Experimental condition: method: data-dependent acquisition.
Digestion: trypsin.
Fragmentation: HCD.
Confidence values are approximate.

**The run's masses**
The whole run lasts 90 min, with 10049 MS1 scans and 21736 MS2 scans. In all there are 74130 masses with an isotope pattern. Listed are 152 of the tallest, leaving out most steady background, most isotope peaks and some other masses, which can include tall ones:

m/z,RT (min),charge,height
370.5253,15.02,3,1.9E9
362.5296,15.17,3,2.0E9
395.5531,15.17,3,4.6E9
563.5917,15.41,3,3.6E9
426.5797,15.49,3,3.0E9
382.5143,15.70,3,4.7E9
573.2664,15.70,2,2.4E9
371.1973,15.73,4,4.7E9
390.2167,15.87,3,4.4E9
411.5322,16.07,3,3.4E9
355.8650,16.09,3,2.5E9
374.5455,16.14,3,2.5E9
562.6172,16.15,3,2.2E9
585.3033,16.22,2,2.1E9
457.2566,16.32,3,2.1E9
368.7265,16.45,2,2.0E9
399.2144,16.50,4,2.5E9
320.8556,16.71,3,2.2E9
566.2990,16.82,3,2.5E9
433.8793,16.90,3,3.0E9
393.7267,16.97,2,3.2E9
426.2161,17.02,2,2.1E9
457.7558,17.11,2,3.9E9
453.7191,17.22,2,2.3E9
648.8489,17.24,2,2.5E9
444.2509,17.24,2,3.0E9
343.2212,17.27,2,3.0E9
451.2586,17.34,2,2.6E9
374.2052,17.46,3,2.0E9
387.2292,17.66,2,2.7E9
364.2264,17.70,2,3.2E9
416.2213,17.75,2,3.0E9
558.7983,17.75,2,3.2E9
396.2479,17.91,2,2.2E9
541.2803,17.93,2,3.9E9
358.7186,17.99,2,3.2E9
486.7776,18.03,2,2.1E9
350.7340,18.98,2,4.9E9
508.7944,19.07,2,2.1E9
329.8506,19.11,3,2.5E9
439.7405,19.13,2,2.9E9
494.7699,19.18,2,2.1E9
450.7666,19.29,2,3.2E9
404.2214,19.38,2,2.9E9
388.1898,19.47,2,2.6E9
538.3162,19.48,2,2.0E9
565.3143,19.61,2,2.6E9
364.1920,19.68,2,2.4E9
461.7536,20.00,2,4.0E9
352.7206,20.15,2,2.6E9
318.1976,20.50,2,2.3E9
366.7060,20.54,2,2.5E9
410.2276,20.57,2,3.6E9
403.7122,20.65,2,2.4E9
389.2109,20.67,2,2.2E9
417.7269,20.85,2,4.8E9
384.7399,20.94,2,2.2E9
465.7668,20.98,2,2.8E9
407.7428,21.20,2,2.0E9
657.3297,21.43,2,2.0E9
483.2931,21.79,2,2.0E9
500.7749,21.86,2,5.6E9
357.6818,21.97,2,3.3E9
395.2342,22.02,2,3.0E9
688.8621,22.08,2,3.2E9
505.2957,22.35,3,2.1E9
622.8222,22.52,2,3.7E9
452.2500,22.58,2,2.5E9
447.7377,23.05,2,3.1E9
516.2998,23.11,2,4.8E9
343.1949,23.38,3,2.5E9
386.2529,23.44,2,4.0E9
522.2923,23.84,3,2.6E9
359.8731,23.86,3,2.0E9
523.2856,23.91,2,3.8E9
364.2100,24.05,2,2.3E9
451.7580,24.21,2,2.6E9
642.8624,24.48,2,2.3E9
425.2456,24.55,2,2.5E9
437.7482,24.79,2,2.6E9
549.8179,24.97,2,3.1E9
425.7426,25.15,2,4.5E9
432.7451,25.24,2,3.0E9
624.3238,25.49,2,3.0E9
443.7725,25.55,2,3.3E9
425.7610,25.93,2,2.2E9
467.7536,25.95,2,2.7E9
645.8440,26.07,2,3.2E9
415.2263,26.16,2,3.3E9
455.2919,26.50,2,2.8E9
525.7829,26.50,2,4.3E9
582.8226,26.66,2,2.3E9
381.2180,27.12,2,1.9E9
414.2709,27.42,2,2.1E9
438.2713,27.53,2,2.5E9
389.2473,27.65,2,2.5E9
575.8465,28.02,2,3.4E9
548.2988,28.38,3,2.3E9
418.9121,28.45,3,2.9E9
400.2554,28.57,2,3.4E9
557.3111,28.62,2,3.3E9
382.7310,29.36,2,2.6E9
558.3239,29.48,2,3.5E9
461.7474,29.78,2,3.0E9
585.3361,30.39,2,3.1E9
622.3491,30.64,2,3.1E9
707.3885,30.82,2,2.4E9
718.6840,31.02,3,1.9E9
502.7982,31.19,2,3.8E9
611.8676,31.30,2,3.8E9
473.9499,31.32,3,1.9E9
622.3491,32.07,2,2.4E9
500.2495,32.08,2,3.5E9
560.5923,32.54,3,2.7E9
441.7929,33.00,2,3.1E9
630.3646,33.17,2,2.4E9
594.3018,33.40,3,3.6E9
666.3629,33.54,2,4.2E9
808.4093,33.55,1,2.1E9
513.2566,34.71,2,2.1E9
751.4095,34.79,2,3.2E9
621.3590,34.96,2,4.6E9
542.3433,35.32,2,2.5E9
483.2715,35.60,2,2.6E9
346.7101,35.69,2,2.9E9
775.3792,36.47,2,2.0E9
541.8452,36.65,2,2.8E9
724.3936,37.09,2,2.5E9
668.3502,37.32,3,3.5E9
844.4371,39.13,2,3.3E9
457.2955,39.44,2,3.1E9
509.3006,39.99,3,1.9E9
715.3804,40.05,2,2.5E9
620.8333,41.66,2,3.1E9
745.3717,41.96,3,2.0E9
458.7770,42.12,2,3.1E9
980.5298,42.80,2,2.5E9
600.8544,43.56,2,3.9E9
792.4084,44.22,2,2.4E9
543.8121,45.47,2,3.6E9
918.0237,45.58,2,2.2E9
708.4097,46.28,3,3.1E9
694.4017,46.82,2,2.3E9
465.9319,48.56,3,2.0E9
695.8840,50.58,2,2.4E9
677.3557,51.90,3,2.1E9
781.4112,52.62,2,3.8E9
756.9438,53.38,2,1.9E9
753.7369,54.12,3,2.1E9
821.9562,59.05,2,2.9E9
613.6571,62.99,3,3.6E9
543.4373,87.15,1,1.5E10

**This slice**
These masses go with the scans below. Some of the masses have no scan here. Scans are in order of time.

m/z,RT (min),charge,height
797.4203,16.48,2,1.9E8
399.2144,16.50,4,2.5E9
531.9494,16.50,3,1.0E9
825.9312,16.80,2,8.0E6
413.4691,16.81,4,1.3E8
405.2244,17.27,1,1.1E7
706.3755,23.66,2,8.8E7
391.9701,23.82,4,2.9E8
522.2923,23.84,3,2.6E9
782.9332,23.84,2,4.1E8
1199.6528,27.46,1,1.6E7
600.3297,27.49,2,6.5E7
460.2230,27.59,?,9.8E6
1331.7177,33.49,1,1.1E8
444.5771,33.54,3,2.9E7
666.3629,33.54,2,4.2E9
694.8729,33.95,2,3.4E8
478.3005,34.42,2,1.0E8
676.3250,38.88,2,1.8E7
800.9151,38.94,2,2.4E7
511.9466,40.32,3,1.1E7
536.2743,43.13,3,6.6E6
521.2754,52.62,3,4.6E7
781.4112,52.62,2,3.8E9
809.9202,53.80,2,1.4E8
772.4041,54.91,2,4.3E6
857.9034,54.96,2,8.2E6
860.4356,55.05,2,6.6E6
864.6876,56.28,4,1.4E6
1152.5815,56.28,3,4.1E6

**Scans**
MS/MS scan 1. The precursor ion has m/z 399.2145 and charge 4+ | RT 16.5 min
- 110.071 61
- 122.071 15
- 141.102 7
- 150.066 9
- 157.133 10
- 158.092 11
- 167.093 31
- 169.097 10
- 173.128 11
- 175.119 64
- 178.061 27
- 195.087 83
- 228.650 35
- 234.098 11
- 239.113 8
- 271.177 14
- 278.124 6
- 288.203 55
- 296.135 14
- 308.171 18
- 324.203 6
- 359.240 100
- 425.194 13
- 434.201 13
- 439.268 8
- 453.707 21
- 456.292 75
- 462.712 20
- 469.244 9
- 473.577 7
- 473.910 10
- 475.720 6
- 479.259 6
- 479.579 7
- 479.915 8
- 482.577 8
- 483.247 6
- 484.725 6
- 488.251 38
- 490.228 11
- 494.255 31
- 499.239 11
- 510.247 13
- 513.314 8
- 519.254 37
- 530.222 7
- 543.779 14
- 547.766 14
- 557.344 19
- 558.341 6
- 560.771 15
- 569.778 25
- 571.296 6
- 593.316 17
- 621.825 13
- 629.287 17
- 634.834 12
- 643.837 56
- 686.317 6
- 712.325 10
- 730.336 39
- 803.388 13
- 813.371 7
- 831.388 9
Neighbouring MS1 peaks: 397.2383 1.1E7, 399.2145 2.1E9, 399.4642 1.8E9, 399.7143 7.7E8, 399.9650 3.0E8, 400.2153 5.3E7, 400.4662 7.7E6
Annotated peaks:
175.119 y1 +R
288.203 y2 +I
359.240 y3 +A
456.292 y4 +P
228.650 y4^2+
557.344 y5 +T
479.259 y8^2+ +RED
543.779 y9^2+ +E
593.316 y10^2+ +V
643.837 y11^2+ +T
494.255 y13^3+ +GH
308.171 b3 +IGH
519.254 b9^2+
569.778 b10^2+ +T
473.910 b13^3+ +PAI
158.092 y1-17
271.177 y2-17
439.268 y4-17
634.834 y11-18^2+
510.247 b9-18^2+
560.771 b10-18^2+
141.102 internal PA-28
167.093 internal GH-28
169.097 internal PA
195.087 internal GH
239.113 internal HT
278.124 internal GHT-18
296.135 internal GHT
530.222 internal ERED
110.071 immonium H
Peptide matches:
* IGHTVEREDTPAIR: confident

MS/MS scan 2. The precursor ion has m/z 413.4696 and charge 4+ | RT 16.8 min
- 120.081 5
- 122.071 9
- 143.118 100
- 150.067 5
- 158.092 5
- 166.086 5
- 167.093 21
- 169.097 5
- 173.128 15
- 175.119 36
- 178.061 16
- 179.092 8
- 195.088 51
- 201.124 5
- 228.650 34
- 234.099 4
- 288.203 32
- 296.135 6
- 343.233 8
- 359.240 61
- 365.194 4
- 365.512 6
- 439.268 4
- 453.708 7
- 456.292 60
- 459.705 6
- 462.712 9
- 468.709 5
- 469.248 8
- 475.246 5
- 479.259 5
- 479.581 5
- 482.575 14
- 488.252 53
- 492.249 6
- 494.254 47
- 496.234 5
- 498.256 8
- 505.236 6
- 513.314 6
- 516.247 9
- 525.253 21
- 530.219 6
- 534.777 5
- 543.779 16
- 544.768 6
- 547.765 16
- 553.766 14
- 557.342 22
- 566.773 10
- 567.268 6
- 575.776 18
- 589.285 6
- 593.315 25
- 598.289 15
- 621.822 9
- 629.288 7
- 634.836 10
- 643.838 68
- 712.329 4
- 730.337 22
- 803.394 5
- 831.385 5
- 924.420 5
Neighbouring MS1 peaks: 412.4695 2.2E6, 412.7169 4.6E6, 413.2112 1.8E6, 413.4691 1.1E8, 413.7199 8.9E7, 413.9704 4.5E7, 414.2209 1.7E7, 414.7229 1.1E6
Annotated peaks:
175.119 y1 +R
288.203 y2 +I
359.240 y3 +A
456.292 y4 +P
228.650 y4^2+
557.342 y5 +T
479.259 y8^2+ +RED
543.779 y9^2+ +E
593.315 y10^2+ +V
643.838 y11^2+ +T
475.246 y12^3+ +H
494.254 y13^3+ +G
365.194 b3 +[Carbamidomethyl]-IGH
547.765 b9^2+
365.512 b9^3+
598.289 b10^2+ +T
158.092 y1-17
439.268 y4-17
534.777 y9-18^2+
634.836 y11-18^2+
589.285 b10-18^2+
143.118 a1
167.093 internal GH-28
169.097 internal PA
173.128 internal TV-28
195.088 internal GH
201.124 internal TV
296.135 internal GHT
530.219 internal ERED
Peptide matches:
* [Carbamidomethyl]-IGHTVEREDTPAIR: tentative
* IGH[Carbamidomethyl]TVEREDTPAIR: tentative

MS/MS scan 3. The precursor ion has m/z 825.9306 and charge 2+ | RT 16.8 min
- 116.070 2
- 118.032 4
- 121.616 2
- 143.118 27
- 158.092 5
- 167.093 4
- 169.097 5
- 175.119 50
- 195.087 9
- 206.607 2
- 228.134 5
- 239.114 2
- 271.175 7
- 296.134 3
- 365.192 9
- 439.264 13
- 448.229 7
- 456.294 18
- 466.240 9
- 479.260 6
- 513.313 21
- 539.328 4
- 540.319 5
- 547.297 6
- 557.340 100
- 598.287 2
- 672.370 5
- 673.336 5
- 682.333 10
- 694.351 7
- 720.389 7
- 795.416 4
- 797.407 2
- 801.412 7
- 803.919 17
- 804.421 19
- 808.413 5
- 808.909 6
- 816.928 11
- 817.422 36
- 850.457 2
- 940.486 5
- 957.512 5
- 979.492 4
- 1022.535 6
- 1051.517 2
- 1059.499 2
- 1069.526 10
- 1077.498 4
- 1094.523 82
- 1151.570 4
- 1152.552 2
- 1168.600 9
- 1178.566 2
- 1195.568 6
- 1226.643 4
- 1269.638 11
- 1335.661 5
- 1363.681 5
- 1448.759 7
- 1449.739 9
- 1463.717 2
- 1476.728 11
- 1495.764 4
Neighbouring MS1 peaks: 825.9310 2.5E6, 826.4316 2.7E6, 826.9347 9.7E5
Compared with scan 1, the neutral mass is about 57.02 Da heavier. Recurring here: that scan's y1, y4, y5 and y8^2+. Shifted by that mass, divided by the ion's charge: that scan's b3 to 365.192, b10^2+ to 598.287.
Annotated peaks:
175.119 y1 +R
456.294 y4 +PAI
557.340 y5 +T
672.370 y6 +D
801.412 y7 +E
957.512 y8 +R
479.260 y8^2+
228.134 b2 +[Carbamidomethyl]-IG
365.192 b3 +H
466.240 b4 +T
694.351 b6 +VE
850.457 b7 +R
979.492 b8 +E
1094.523 b9 +D
1195.568 b10 +T
598.287 b10^2+
682.333 b12^2+ +PA
158.092 y1-17
271.175 y2-17
439.264 y4-17
539.328 y5-18
540.319 y5-17
940.486 y8-17
1069.526 y9-17
1168.600 y10-17
1269.638 y11-17
1463.717 y13-17
448.229 b4-18
547.297 b5-18
1077.498 b9-17
143.118 a1
816.928 precursor-18^2+
817.422 precursor-17^2+
167.093 internal GH-28
169.097 internal PA
195.087 internal GH
239.114 internal HT
296.134 internal GHT
Peptide matches:
* [Carbamidomethyl]-IGHTVEREDTPAIR: leaning

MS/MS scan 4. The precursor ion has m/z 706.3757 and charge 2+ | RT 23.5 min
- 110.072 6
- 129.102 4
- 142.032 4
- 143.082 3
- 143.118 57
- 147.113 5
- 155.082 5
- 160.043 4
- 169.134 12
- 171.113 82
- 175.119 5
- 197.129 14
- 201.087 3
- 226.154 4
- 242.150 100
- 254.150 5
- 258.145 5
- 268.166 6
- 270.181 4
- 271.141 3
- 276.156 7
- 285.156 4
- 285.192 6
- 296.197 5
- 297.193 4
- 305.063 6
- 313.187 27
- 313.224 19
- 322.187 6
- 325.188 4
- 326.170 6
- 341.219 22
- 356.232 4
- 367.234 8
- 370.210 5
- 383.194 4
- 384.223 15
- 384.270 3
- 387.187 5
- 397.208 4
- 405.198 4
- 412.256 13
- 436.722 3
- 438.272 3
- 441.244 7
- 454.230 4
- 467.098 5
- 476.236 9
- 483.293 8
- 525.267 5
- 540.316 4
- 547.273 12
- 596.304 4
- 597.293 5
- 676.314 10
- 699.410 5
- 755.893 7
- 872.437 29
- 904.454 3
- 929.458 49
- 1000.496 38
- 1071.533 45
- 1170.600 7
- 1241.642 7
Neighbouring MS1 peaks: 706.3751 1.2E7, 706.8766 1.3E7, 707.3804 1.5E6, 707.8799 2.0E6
Annotated peaks:
147.113 y1 +K
276.156 y2 +E
405.198 y3 +E
476.236 y4 +A
547.273 y5 +A
676.314 y6 +E
872.437 y8 +PV
436.722 y8^2+
929.458 y9 +G
1000.496 y10 +A
1071.533 y11 +A
1170.600 y12 +V
1241.642 y13 +A
171.113 b2 +AV
242.150 b3 +A
341.219 b4 +V
412.256 b5 +A
483.293 b6 +A
540.316 b7 +G
129.102 y1-18
258.145 y2-18
387.187 y3-18
143.118 a2
313.224 a4
143.082 internal AA
155.082 internal GP
169.134 internal PV-28
197.129 internal PV
201.087 internal EA
254.150 internal GPV
270.181 internal VAV
313.187 internal AVAA
325.188 internal AGPV
326.170 internal PVE
383.194 internal GPVE
397.208 internal PVEA
597.293 internal PVEAAE
Peptide matches:
* AVAVAAGPVEAAEEK: confident

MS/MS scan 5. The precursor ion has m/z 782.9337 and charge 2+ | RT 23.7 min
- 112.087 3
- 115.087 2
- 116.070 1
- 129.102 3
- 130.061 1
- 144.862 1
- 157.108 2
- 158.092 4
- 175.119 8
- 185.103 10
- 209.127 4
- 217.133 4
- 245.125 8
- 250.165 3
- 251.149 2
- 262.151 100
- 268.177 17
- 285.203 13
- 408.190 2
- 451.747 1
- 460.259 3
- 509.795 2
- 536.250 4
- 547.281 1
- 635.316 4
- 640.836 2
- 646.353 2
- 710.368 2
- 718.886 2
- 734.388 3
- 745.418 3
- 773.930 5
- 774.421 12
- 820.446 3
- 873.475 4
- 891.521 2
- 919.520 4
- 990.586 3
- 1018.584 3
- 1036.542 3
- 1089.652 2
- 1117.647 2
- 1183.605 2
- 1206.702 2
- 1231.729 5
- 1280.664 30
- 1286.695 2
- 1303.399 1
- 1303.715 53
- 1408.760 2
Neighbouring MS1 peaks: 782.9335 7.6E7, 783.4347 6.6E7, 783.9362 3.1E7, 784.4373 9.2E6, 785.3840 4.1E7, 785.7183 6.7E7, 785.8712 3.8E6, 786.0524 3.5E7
Annotated peaks:
175.119 y1 +R
262.151 y2 +S
547.281 y5 +VAD
646.353 y6 +V
745.418 y7 +V
873.475 y8 +Q
1036.542 y9 +Y
1183.605 y10 +F
1280.664 y11 +P
640.836 y11^2+
718.886 y12^2+ +R
285.203 b2 +KR
820.446 b6
919.520 b7 +V
460.259 b7^2+
1018.584 b8 +V
509.795 b8^2+
1117.647 b9 +V
1303.715 b11 +AD
157.108 y1-18
158.092 y1-17
245.125 y2-17
710.368 y12-17^2+
268.177 b2-17
451.747 b7-17^2+
1286.695 b11-17
891.521 a7
990.586 a8
1089.652 a9
773.930 precursor-18^2+
774.421 precursor-17^2+
408.190 internal PFY
536.250 internal PFYQ
635.316 internal PFYQV
734.388 internal PFYQVV
112.087 immonium R-17
Peptide matches:
* KRPFYQVVVADSR: confident

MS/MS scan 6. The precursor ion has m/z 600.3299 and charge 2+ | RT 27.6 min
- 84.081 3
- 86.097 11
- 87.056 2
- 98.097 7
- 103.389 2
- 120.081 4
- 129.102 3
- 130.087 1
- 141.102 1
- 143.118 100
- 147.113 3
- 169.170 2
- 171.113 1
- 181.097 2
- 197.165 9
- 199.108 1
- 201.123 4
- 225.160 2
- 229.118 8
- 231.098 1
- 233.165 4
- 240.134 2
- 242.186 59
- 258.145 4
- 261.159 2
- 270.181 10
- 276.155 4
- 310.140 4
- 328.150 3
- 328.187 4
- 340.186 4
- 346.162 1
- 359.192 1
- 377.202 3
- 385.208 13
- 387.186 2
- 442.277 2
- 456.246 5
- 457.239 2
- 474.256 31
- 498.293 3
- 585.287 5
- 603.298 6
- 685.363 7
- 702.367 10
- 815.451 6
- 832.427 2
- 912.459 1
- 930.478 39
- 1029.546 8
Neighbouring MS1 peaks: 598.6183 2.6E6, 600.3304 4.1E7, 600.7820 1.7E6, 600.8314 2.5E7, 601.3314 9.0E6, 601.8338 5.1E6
Annotated peaks:
147.113 y1 +K
276.155 y2 +E
377.202 y3 +T
474.256 y4 +P
603.298 y5 +E
702.367 y6 +V
815.451 y7 +I
930.478 y8 +D
1029.546 y9 +V
171.113 b1 +[Carbamidomethyl]-L
270.181 b2 +V
385.208 b3 +D
498.293 b4 +I
129.102 y1-18
130.087 y1-17
258.145 y2-18
359.192 y3-18
456.246 y4-18
585.287 y5-18
912.459 y8-18
143.118 a1
242.186 a2
181.097 internal PT-18
199.108 internal PT
201.123 internal DI-28
229.118 internal DI
231.098 internal TE
310.140 internal EPT-18
328.150 internal EPT
328.187 internal VDI
84.081 immonium K-17
86.097 immonium L/I
Peptide matches:
* [Carbamidomethyl]-LVDIVEPTEK: fairly confident

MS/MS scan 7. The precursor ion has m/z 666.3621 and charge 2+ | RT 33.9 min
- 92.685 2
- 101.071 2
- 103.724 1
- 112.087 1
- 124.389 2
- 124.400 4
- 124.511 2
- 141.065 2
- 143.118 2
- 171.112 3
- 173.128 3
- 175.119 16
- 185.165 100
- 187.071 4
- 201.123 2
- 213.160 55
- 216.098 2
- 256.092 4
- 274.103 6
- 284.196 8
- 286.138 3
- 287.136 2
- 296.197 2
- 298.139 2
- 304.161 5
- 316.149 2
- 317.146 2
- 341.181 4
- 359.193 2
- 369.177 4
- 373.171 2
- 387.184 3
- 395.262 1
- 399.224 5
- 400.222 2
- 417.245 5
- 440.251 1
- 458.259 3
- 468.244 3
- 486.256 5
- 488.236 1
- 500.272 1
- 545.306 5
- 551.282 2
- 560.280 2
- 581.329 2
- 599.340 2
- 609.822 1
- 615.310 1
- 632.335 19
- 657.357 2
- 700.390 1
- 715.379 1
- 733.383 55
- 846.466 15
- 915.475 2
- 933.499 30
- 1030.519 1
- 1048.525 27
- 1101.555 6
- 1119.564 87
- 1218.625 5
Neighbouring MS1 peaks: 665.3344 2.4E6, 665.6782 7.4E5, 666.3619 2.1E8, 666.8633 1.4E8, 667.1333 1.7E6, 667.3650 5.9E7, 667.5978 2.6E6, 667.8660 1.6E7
Annotated peaks:
175.119 y1 +R
304.161 y2 +E
417.245 y3 +L
545.306 y4 +Q
632.335 y5 +S
733.383 y6 +T
846.466 y7 +I
933.499 y8 +S
1048.525 y9 +D
1119.564 y10 +A
560.280 y10^2+
1218.625 y11 +V
609.822 y11^2+
213.160 b2 +LV
284.196 b3 +A
399.224 b4 +D
486.256 b5 +S
599.340 b6 +I
700.390 b7 +T
915.475 b9 +SQ
287.136 y2-17
400.222 y3-17
615.310 y5-17
715.379 y6-18
1030.519 y9-18
1101.555 y10-18
551.282 y10-18^2+
468.244 b5-18
581.329 b6-18
185.165 a2
458.259 a5
657.357 precursor-18^2+
143.118 internal VA-28
171.112 internal VA
173.128 internal SI-28
187.071 internal AD
201.123 internal SI
216.098 internal SQ
256.092 internal ADS-18
274.103 internal ADS
286.138 internal VAD
298.139 internal DSI-18
316.149 internal DSI
317.146 internal TSQ
373.171 internal VADS
387.184 internal ADSI
101.071 immonium Q
112.087 immonium R-17
Peptide matches:
* LVADSITSQLER: confident

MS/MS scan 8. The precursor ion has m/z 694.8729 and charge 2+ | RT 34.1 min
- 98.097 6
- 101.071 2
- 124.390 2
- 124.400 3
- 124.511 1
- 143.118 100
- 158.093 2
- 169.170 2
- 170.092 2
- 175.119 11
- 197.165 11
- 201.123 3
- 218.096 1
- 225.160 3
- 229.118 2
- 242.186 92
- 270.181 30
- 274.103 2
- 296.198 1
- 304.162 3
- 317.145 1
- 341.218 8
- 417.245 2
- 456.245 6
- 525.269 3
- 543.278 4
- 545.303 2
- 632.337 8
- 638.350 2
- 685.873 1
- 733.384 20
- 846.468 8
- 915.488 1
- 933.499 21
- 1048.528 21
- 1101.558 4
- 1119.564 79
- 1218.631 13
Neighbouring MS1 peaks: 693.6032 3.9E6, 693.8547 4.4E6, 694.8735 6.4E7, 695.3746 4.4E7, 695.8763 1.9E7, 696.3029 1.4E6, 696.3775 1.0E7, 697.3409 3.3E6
Compared with scan 7, this peptide measures about 57.02 Da heavier. Shared peaks include that scan's y4, y5, y6, y7, y8, y9, y10 and y11. Shifted by that mass: scan 7's b2 to 270.181, b3 to 341.218, b4 to 456.245, b5 to 543.278.
Annotated peaks:
175.119 y1 +R
304.162 y2 +E
417.245 y3 +L
545.303 y4 +Q
632.337 y5 +S
733.384 y6 +T
846.468 y7 +I
933.499 y8 +S
1048.528 y9 +D
1119.564 y10 +A
1218.631 y11 +V
270.181 b2 +[Carbamidomethyl]-LV
341.218 b3 +A
456.245 b4 +D
543.278 b5 +S
158.093 y1-17
915.488 y8-18
1101.558 y10-18
525.269 b5-18
638.350 b6-18
143.118 a1
242.186 a2
685.873 precursor-18^2+
201.123 internal SI
274.103 internal ADS
317.145 internal TSQ
101.071 immonium Q
Peptide matches:
* [Carbamidomethyl]-LVADSITSQLER: leaning

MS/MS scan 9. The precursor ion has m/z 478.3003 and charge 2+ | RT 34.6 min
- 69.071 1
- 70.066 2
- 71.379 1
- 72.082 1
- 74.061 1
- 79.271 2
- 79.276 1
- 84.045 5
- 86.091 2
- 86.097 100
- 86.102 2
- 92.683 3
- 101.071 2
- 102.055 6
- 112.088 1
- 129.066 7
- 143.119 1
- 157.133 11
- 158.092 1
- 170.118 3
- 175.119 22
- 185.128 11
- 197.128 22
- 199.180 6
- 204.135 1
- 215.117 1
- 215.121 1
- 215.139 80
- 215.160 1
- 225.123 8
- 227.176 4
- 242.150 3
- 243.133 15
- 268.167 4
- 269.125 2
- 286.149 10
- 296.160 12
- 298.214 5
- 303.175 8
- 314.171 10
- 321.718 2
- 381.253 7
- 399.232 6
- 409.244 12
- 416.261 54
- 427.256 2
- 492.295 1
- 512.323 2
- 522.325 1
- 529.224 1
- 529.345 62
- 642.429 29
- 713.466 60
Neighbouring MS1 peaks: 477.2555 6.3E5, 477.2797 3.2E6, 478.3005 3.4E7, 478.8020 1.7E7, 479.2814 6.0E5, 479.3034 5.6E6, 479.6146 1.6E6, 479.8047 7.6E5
Annotated peaks:
175.119 y1 +R
303.175 y2 +Q
416.261 y3 +L
529.345 y4 +I
642.429 y5 +L
321.718 y5^2+
713.466 y6 +A
243.133 b2 +EI
314.171 b3 +A
427.256 b4 +L
158.092 y1-17
286.149 y2-17
399.232 y3-17
512.323 y4-17
225.123 b2-18
296.160 b3-18
409.244 b4-18
522.325 b5-18
102.055 a1
215.139 a2
157.133 internal IA-28
185.128 internal IA
199.180 internal LI-28
227.176 internal LI
242.150 internal LQ
298.214 internal IAL
84.045 immonium E-18
86.097 immonium L/I
101.071 immonium Q
112.088 immonium R-17
Peptide matches:
* EIALILQR: tentative
* EIAIILQR: tentative

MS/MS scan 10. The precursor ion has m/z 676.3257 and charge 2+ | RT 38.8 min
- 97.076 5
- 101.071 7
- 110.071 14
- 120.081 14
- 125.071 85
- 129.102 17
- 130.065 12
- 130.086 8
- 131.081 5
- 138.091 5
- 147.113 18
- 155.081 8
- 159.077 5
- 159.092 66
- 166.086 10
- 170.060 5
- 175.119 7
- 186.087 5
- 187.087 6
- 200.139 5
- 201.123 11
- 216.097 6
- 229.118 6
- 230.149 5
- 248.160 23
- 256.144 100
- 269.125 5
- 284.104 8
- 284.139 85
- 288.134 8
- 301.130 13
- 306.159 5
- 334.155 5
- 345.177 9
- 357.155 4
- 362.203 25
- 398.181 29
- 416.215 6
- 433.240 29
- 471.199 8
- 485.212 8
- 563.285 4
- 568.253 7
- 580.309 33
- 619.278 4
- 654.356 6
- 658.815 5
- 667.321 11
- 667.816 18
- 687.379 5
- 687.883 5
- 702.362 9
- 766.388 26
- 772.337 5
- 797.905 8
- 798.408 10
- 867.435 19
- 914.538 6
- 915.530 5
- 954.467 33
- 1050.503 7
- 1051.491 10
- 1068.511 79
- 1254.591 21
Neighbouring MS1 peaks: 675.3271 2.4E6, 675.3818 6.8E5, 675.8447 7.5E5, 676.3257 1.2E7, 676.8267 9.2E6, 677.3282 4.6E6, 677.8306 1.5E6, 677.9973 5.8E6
Annotated peaks:
147.113 y1 +K
248.160 y2 +T
362.203 y3 +N
433.240 y4 +A
580.309 y5 +F
766.388 y6 +W
867.435 y7 +T
954.467 y8 +S
1068.511 y9 +N
1254.591 y10 +W
284.139 b2 +PW
398.181 b3 +N
485.212 b4 +S
772.337 b6 +TW
129.102 y1-18
130.086 y1-17
230.149 y2-18
345.177 y3-17
416.215 y4-17
563.285 y5-17
1050.503 y9-18
1051.491 y9-17
568.253 b5-18
256.144 a2
667.321 precursor-18^2+
667.816 precursor-17^2+
186.087 internal AN
216.097 internal NT
288.134 internal TW
301.130 internal WN
306.159 internal WF-28
334.155 internal WF
120.081 immonium F
159.092 immonium W
Peptide matches:
* PWNSTWFANTK: confident

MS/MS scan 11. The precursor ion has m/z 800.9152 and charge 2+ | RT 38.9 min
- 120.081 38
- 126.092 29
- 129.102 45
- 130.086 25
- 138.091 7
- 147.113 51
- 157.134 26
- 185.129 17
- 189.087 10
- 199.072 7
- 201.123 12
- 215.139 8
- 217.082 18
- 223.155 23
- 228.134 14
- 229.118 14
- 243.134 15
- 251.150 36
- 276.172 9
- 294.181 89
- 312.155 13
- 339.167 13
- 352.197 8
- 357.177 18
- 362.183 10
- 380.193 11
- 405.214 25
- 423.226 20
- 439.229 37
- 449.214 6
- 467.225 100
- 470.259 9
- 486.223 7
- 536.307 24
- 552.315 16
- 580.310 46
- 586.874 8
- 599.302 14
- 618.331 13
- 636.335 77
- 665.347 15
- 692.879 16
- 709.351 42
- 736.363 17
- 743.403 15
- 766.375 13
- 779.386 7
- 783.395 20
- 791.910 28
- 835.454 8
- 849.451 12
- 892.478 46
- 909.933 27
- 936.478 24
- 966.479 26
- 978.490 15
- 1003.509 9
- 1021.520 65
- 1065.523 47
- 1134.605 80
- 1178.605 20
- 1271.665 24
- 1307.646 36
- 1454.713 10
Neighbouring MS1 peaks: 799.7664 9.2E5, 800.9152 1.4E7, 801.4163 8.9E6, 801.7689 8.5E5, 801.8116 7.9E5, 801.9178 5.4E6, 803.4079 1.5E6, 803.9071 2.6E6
Annotated peaks:
147.113 y1 +K
294.181 y2 +F
423.226 y3 +E
536.307 y4 +L
665.347 y5 +E
835.454 y6 +K[Acetyl]
892.478 y7 +G
1021.520 y8 +E
1134.605 y9 +L
1271.665 y10 +H
636.335 y10^2+
692.879 y11^2+ +L
743.403 y12^2+ +T
217.082 b2 +DT
467.225 b4 +LH
580.310 b5 +L
709.351 b6 +E
766.375 b7 +G
936.478 b8 +K[Acetyl]
1065.523 b9 +E
1178.605 b10 +L
1307.646 b11 +E
1454.713 b12 +F
129.102 y1-18
130.086 y1-17
276.172 y2-18
405.214 y3-18
1003.509 y8-18
199.072 b2-18
312.155 b3-18
449.214 b4-18
189.087 a2
439.229 a4
552.315 a5
791.910 precursor-18^2+
215.139 internal TL
223.155 internal LH-28
228.134 internal GK[Acetyl]
243.134 internal LE
251.150 internal LH
339.167 internal EGK[Acetyl]-18
352.197 internal TLH
357.177 internal EGK[Acetyl]
362.183 internal HLE-18
380.193 internal HLE
470.259 internal LEGK[Acetyl]
486.223 internal EGK[Acetyl]E
120.081 immonium F
126.092 immonium K(ac)-17
Peptide matches:
* DTLHLEGK[Acetyl]ELEFK: tentative
* DTIHLEGK[Acetyl]ELEFK: tentative

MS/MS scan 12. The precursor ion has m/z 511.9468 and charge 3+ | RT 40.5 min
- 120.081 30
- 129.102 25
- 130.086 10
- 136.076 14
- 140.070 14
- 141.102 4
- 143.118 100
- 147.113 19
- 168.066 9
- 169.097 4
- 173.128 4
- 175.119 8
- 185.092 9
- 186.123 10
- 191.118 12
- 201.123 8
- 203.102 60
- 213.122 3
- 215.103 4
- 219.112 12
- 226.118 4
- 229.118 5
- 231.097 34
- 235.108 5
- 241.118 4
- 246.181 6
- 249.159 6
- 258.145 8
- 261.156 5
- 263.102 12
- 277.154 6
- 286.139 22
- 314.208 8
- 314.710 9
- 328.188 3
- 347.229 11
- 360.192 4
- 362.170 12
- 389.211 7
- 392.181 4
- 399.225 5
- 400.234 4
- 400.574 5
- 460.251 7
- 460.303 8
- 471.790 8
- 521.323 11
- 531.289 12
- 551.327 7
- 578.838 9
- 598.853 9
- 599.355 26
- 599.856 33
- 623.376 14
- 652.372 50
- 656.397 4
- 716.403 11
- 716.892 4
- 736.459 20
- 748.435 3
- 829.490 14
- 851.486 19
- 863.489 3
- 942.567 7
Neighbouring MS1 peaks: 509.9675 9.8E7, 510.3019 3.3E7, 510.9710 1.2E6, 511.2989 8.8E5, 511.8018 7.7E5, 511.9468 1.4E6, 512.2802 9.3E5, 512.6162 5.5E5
Annotated peaks:
147.113 y1 +K
261.156 y2 +N
389.211 y4 +GA
460.251 y5 +A
531.289 y6 +A
716.403 y7 +K[Carbamidomethyl]
829.490 y8 +L
942.567 y9 +I
471.790 y9^2+
521.323 y10^2+ +V
578.838 y11^2+ +D
652.372 y12^2+ +F
716.892 y13^2+ +E
231.097 b2 +TE
129.102 y1-18
130.086 y1-17
203.102 a2
328.188 internal DVI
362.170 internal FDV
120.081 immonium F
Peptide matches:
* TEFDVILK[Carbamidomethyl]AAGANK: fairly confident

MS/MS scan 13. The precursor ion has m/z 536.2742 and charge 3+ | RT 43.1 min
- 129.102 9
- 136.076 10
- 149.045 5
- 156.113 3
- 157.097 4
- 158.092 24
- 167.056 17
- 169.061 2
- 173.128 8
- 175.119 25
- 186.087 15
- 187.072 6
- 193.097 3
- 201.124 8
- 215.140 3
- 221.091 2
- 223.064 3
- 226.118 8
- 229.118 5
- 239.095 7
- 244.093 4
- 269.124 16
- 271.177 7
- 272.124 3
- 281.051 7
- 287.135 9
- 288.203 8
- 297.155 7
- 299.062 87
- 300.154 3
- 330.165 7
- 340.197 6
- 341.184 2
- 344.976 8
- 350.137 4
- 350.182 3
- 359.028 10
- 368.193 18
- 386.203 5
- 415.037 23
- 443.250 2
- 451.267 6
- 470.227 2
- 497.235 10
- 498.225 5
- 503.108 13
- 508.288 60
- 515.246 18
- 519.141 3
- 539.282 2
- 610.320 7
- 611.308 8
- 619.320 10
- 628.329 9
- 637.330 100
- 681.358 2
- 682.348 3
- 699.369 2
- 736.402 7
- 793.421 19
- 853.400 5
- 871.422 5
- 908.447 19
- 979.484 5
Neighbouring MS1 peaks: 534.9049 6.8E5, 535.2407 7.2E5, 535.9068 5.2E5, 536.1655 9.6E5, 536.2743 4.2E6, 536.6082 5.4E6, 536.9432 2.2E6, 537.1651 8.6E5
Annotated peaks:
175.119 y1 +R
288.203 y2 +L
451.267 y3 +Y
508.288 y4 +G
637.330 y5 +E
736.402 y6 +V
793.421 y7 +G
908.447 y8 +D
979.484 y9 +A
611.308 y11^2+ +EL
186.087 b2 +[Carbamidomethyl]-GA
287.135 b3 +T
386.203 b4 +V
515.246 b5 +E
628.329 b6 +L
699.369 b7 +A
871.422 b9 +DG
271.177 y2-17
619.320 y5-18
269.124 b3-18
368.193 b4-18
497.235 b5-18
610.320 b6-18
681.358 b7-18
853.400 b9-18
158.092 a2
129.102 internal GV-28
157.097 internal GV
173.128 internal TV-28
187.072 internal AD
193.097 internal GY-28
201.124 internal TV
221.091 internal GY
229.118 internal VE
244.093 internal ADG
272.124 internal DGV
300.154 internal LAD
330.165 internal TVE
350.137 internal EGY
443.250 internal TVEL
136.076 immonium Y
Peptide matches:
* [Carbamidomethyl]-GATVELADGVEGYLR: tentative

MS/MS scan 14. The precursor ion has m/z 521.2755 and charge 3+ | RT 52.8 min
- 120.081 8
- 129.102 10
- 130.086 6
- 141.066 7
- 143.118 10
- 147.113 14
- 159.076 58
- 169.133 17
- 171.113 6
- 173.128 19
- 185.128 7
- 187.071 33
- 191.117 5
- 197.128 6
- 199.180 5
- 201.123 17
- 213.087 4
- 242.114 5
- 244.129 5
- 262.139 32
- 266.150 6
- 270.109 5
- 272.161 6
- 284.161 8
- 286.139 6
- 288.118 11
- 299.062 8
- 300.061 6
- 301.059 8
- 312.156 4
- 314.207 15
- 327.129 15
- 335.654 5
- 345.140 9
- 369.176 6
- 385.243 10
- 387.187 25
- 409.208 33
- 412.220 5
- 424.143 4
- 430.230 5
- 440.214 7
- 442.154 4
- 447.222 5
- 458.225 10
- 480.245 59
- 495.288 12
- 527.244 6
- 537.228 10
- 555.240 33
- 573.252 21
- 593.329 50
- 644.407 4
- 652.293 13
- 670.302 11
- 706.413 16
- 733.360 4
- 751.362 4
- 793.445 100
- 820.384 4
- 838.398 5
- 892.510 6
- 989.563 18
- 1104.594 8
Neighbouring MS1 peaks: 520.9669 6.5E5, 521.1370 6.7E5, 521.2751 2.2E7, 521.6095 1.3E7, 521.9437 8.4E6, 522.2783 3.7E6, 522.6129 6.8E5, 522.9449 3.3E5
Annotated peaks:
147.113 y1 +K
262.139 y2 +D
409.208 y3 +F
480.245 y4 +A
593.329 y5 +I
706.413 y6 +L
793.445 y7 +S
892.510 y8 +V
989.563 y9 +P
495.288 y9^2+
1104.594 y10 +D
187.071 b2 +DA
288.118 b3 +T
345.140 b4 +G
458.225 b5 +I
573.252 b6 +D
670.302 b7 +P
129.102 y1-18
130.086 y1-17
244.129 y2-18
270.109 b3-18
327.129 b4-18
440.214 b5-18
555.240 b6-18
652.293 b7-18
751.362 b8-18
838.398 b9-18
159.076 a2
430.230 a5
143.118 internal GI-28
169.133 internal PV-28
171.113 internal GI
173.128 internal SL-28
185.128 internal IA
197.128 internal PV
201.123 internal SL
213.087 internal DP
266.150 internal PVS-18
272.161 internal TGI
284.161 internal PVS
286.139 internal GID
312.156 internal DPV
314.207 internal SLI
385.243 internal SLIA
387.187 internal TGID
447.222 internal IAFD
120.081 immonium F
Peptide matches:
* DATGIDPVSLIAFDK: confident

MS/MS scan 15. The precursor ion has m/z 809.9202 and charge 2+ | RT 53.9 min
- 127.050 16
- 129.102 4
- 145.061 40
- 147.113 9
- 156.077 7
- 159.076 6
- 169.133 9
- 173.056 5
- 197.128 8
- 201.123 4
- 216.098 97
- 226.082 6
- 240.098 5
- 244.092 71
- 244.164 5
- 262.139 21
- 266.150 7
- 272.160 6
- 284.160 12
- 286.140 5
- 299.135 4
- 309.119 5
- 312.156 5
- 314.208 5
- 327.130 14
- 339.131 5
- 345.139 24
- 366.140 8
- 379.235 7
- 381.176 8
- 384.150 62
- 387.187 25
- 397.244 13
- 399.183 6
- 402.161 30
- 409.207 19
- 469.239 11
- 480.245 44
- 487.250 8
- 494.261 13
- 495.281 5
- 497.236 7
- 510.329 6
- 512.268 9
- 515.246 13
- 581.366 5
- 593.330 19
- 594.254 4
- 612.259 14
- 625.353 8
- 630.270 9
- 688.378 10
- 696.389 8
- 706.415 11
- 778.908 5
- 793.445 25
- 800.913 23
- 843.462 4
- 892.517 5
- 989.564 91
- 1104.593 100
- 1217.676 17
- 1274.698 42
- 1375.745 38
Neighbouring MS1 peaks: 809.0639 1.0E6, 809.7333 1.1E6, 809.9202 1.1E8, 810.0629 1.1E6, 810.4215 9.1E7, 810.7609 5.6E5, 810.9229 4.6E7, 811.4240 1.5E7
Annotated peaks:
147.113 y1 +K
262.139 y2 +D
409.207 y3 +F
480.245 y4 +A
593.330 y5 +I
706.415 y6 +L
793.445 y7 +S
892.517 y8 +V
989.564 y9 +P
495.281 y9^2+
1104.593 y10 +D
1217.676 y11 +I
1274.698 y12 +G
1375.745 y13 +T
688.378 y13^2+
173.056 b1 +[Carbamidomethyl]-D
244.092 b2 +A
345.139 b3 +T
402.161 b4 +G
515.246 b5 +I
630.270 b6 +D
129.102 y1-18
226.082 b2-18
327.130 b3-18
384.150 b4-18
497.236 b5-18
612.259 b6-18
145.061 a1
216.098 a2
487.250 a5
800.913 precursor-18^2+
159.076 internal TG
169.133 internal PV-28
197.128 internal PV
201.123 internal SL
266.150 internal PVS-18
272.160 internal TGI
284.160 internal PVS
286.140 internal GID
312.156 internal DPV
314.208 internal SLI
387.187 internal TGID
397.244 internal PVSL
510.329 internal PVSLI
581.366 internal PVSLIA
Peptide matches:
* [Carbamidomethyl]-DATGIDPVSLIAFDK: tentative
* D[Carbamidomethyl]ATGIDPVSLIAFDK: tentative

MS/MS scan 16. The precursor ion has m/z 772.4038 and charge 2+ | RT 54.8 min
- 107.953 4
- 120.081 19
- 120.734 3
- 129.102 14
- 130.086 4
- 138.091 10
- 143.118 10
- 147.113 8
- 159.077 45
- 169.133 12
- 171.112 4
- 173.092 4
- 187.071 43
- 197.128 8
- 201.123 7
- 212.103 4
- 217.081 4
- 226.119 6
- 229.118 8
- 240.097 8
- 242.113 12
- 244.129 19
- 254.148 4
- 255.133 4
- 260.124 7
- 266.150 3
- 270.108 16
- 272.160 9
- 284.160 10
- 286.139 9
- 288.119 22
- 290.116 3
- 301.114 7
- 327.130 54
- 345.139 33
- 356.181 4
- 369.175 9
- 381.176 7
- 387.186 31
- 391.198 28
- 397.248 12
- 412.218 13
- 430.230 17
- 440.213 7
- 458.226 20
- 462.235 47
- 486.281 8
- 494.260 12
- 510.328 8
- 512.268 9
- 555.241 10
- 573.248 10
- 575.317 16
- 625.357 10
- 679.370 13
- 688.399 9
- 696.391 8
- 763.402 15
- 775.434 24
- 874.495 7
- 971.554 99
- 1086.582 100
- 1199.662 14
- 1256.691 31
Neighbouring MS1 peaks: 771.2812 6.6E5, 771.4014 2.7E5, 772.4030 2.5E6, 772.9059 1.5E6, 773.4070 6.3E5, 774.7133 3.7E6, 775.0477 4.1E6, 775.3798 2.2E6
Compared with scan 14, this peptide measures about 18.01 Da lighter. The peaks in common include that scan's b2, b3, b4, b5, b6 and y1. Shifted by that mass: scan 14's y2 to 244.129, y3 to 391.198, y4 to 462.235, y5 to 575.317, y6 to 688.399.
Annotated peaks:
147.113 y1 +K
244.129 y2 +D[Dehydrated]
391.198 y3 +F
462.235 y4 +A
575.317 y5 +I
688.399 y6 +L
775.434 y7 +S
874.495 y8 +V
971.554 y9 +P
486.281 y9^2+
1086.582 y10 +D
1199.662 y11 +I
1256.691 y12 +G
679.370 y13^2+ +T
187.071 b2 +DA
288.119 b3 +T
345.139 b4 +G
458.226 b5 +I
573.248 b6 +D
129.102 y1-18
130.086 y1-17
226.119 y2-18
270.108 b3-18
327.130 b4-18
440.213 b5-18
555.241 b6-18
159.077 a2
260.124 a3
430.230 a5
763.402 precursor-18^2+
143.118 internal GI-28
169.133 internal PV-28
171.112 internal GI
173.092 internal AT
197.128 internal PV
201.123 internal SL
229.118 internal ID
254.148 internal TGI-18
266.150 internal PVS-18
272.160 internal TGI
284.160 internal PVS
286.139 internal GID
387.186 internal TGID
510.328 internal PVSLI
120.081 immonium F
Peptide matches:
* DATGIDPVSLIAFD[Dehydrated]K: fairly confident

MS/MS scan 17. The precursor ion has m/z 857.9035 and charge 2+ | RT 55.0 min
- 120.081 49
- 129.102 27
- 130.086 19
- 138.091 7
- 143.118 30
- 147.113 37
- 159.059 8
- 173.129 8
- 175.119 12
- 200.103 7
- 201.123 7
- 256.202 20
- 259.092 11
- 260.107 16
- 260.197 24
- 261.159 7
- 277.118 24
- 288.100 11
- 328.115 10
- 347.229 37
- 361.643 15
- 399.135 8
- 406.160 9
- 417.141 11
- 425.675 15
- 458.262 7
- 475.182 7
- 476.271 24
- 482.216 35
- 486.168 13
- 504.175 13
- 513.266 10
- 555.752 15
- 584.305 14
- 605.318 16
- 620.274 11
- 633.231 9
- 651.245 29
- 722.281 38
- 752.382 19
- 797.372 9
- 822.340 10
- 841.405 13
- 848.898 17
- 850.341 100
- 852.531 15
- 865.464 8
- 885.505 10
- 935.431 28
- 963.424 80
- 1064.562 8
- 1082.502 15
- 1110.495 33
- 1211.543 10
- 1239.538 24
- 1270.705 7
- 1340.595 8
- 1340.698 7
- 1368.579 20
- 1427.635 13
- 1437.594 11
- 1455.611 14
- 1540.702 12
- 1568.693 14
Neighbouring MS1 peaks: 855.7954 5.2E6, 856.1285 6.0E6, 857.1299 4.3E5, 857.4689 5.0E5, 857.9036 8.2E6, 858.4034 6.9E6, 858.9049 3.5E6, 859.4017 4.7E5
Annotated peaks:
147.113 y1 +K
260.197 y2 +L
347.229 y3 +S
476.271 y4 +E
605.318 y5 +E
752.382 y6 +F
865.464 y7 +L
1064.562 y9 +AQ
288.100 b2 +[Acetyl]-MN
417.141 b3 +E
504.175 b4 +S
651.245 b5 +F
722.281 b6 +A
850.341 b7 +Q
963.424 b8 +L
1110.495 b9 +F
1239.538 b10 +E
1368.579 b11 +E
1455.611 b12 +S
1568.693 b13 +L
129.102 y1-18
130.086 y1-17
458.262 y4-18
399.135 b3-18
486.168 b4-18
633.231 b5-18
1437.594 b12-18
260.107 a2
822.340 a7
935.431 a8
1082.502 a9
1211.543 a10
1540.702 a13
848.898 precursor-18^2+
173.129 internal SL-28
200.103 internal AQ
201.123 internal SL
259.092 internal EE
261.159 internal LF
277.118 internal FE
406.160 internal FEE
120.081 immonium F
Peptide matches:
* [Acetyl]-MNESFAQLFEESLK: confident

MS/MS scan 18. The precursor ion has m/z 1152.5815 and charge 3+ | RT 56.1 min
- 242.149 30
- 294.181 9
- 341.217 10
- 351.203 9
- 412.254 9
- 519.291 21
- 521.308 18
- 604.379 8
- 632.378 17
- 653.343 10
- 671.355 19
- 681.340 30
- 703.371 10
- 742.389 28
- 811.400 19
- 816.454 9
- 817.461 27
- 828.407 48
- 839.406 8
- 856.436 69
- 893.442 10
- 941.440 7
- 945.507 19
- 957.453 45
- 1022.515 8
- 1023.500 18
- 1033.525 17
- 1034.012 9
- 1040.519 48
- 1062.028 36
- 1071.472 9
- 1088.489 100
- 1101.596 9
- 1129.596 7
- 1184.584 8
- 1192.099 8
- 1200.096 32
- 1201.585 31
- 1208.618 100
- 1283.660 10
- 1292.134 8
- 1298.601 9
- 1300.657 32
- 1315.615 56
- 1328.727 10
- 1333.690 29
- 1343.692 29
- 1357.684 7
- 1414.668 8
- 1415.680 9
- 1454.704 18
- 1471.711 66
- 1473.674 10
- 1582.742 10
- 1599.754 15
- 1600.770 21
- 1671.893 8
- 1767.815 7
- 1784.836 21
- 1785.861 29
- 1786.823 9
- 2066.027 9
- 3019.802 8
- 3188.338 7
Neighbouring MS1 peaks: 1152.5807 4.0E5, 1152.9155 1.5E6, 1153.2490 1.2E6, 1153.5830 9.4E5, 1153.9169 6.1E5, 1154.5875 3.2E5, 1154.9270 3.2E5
Annotated peaks:
1414.668 y11
1599.754 y13 +QG
1784.836 y15 +GQ
1300.657 y24^2+
1357.684 y25^2+ +N
242.149 b2 +LQ
341.217 b3 +V
412.254 b4 +A
671.355 b7 +AGM
742.389 b8 +A
856.436 b9 +N
1040.519 b11 +PS
1333.690 b14 +PPV
1671.893 b18
1767.815 y15-17
1200.096 y22-17^2+
1292.134 y24-17^2+
653.343 b7-18
839.406 b9-17
1022.515 b11-18
1023.500 b11-17
294.181 internal PPV
351.203 internal PPVG
519.291 internal PPVGPA
1415.680 y11 13C
1600.770 y13 13C
Peptide matches:
* LQVAAGMANPSPPVGPALGQQGVNIMEFC[Carbamidomethyl]K[Acetyl]AFN: fairly confident

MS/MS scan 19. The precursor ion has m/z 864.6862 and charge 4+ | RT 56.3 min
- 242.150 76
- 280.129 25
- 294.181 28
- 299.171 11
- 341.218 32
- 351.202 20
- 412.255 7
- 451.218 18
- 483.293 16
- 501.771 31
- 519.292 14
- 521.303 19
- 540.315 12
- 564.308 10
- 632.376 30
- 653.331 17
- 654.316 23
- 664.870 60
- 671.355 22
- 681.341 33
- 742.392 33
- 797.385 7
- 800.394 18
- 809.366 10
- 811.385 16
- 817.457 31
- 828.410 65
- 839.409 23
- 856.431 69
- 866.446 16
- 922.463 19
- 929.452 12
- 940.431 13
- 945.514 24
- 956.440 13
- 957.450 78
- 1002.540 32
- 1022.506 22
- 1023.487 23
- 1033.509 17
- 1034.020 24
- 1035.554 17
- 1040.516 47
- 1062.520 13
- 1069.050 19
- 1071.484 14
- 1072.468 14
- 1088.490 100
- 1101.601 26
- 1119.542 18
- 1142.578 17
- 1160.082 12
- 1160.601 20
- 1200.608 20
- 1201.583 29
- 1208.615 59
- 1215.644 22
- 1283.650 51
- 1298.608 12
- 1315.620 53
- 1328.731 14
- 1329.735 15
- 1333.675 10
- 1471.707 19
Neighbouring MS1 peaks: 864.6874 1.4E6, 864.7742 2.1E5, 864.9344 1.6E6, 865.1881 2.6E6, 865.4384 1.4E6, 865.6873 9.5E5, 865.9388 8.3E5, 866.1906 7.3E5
The same neutral mass as scan 18, at another charge and at about the same time. Shared peaks include that scan's b2, b3, b4, b7, b8, b9, b11 and b14.
Annotated peaks:
280.129 y2 +FN
1033.509 y18^2+
1160.082 y21^2+ +PVG
242.150 b2 +LQ
341.218 b3 +V
412.255 b4 +A
483.293 b5 +A
540.315 b6 +G
671.355 b7 +M
742.392 b8 +A
856.431 b9 +N
1040.516 b11 +PS
1333.675 b14 +PPV
839.409 b9-17
1022.506 b11-18
1023.487 b11-17
294.181 internal PPV
299.171 internal QVA
351.202 internal PPVG
519.292 internal PPVGPA
Peptide matches:
* LQVAAGMANPSPPVGPALGQQGVNIMEFC[Carbamidomethyl]K[Acetyl]AFN: fairly confident

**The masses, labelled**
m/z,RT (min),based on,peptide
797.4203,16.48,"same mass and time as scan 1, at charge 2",IGHTVEREDTPAIR
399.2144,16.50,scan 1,IGHTVEREDTPAIR
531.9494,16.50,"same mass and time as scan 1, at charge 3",IGHTVEREDTPAIR
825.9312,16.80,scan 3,[Carbamidomethyl]-IGHTVEREDTPAIR (uncertain)
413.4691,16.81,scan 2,[Carbamidomethyl]-IGHTVEREDTPAIR (site uncertain)
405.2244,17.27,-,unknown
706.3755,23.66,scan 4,AVAVAAGPVEAAEEK
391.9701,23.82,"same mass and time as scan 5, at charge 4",KRPFYQVVVADSR
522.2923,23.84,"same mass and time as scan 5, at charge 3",KRPFYQVVVADSR
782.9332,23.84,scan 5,KRPFYQVVVADSR
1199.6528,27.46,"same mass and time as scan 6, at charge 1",[Carbamidomethyl]-LVDIVEPTEK
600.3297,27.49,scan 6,[Carbamidomethyl]-LVDIVEPTEK
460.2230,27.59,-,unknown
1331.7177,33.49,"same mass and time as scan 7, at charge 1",LVADSITSQLER
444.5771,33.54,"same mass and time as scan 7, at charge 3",LVADSITSQLER
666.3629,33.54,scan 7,LVADSITSQLER
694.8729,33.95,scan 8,[Carbamidomethyl]-LVADSITSQLER (uncertain)
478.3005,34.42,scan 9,EIALILQR (I or L uncertain)
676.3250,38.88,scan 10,PWNSTWFANTK
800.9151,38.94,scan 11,DTLHLEGK[Acetyl]ELEFK (I or L uncertain)
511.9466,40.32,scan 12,TEFDVILK[Carbamidomethyl]AAGANK
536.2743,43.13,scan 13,[Carbamidomethyl]-GATVELADGVEGYLR (uncertain)
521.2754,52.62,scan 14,DATGIDPVSLIAFDK
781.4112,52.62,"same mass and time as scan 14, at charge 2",DATGIDPVSLIAFDK
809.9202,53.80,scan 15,[Carbamidomethyl]-DATGIDPVSLIAFDK (site uncertain)
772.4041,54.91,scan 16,DATGIDPVSLIAFD[Dehydrated]K
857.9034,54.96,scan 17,[Acetyl]-MNESFAQLFEESLK
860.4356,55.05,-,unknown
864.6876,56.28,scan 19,LQVAAGMANPSPPVGPALGQQGVNIMEFC[Carbamidomethyl]K[Acetyl]AFN
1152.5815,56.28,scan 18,LQVAAGMANPSPPVGPALGQQGVNIMEFC[Carbamidomethyl]K[Acetyl]AFN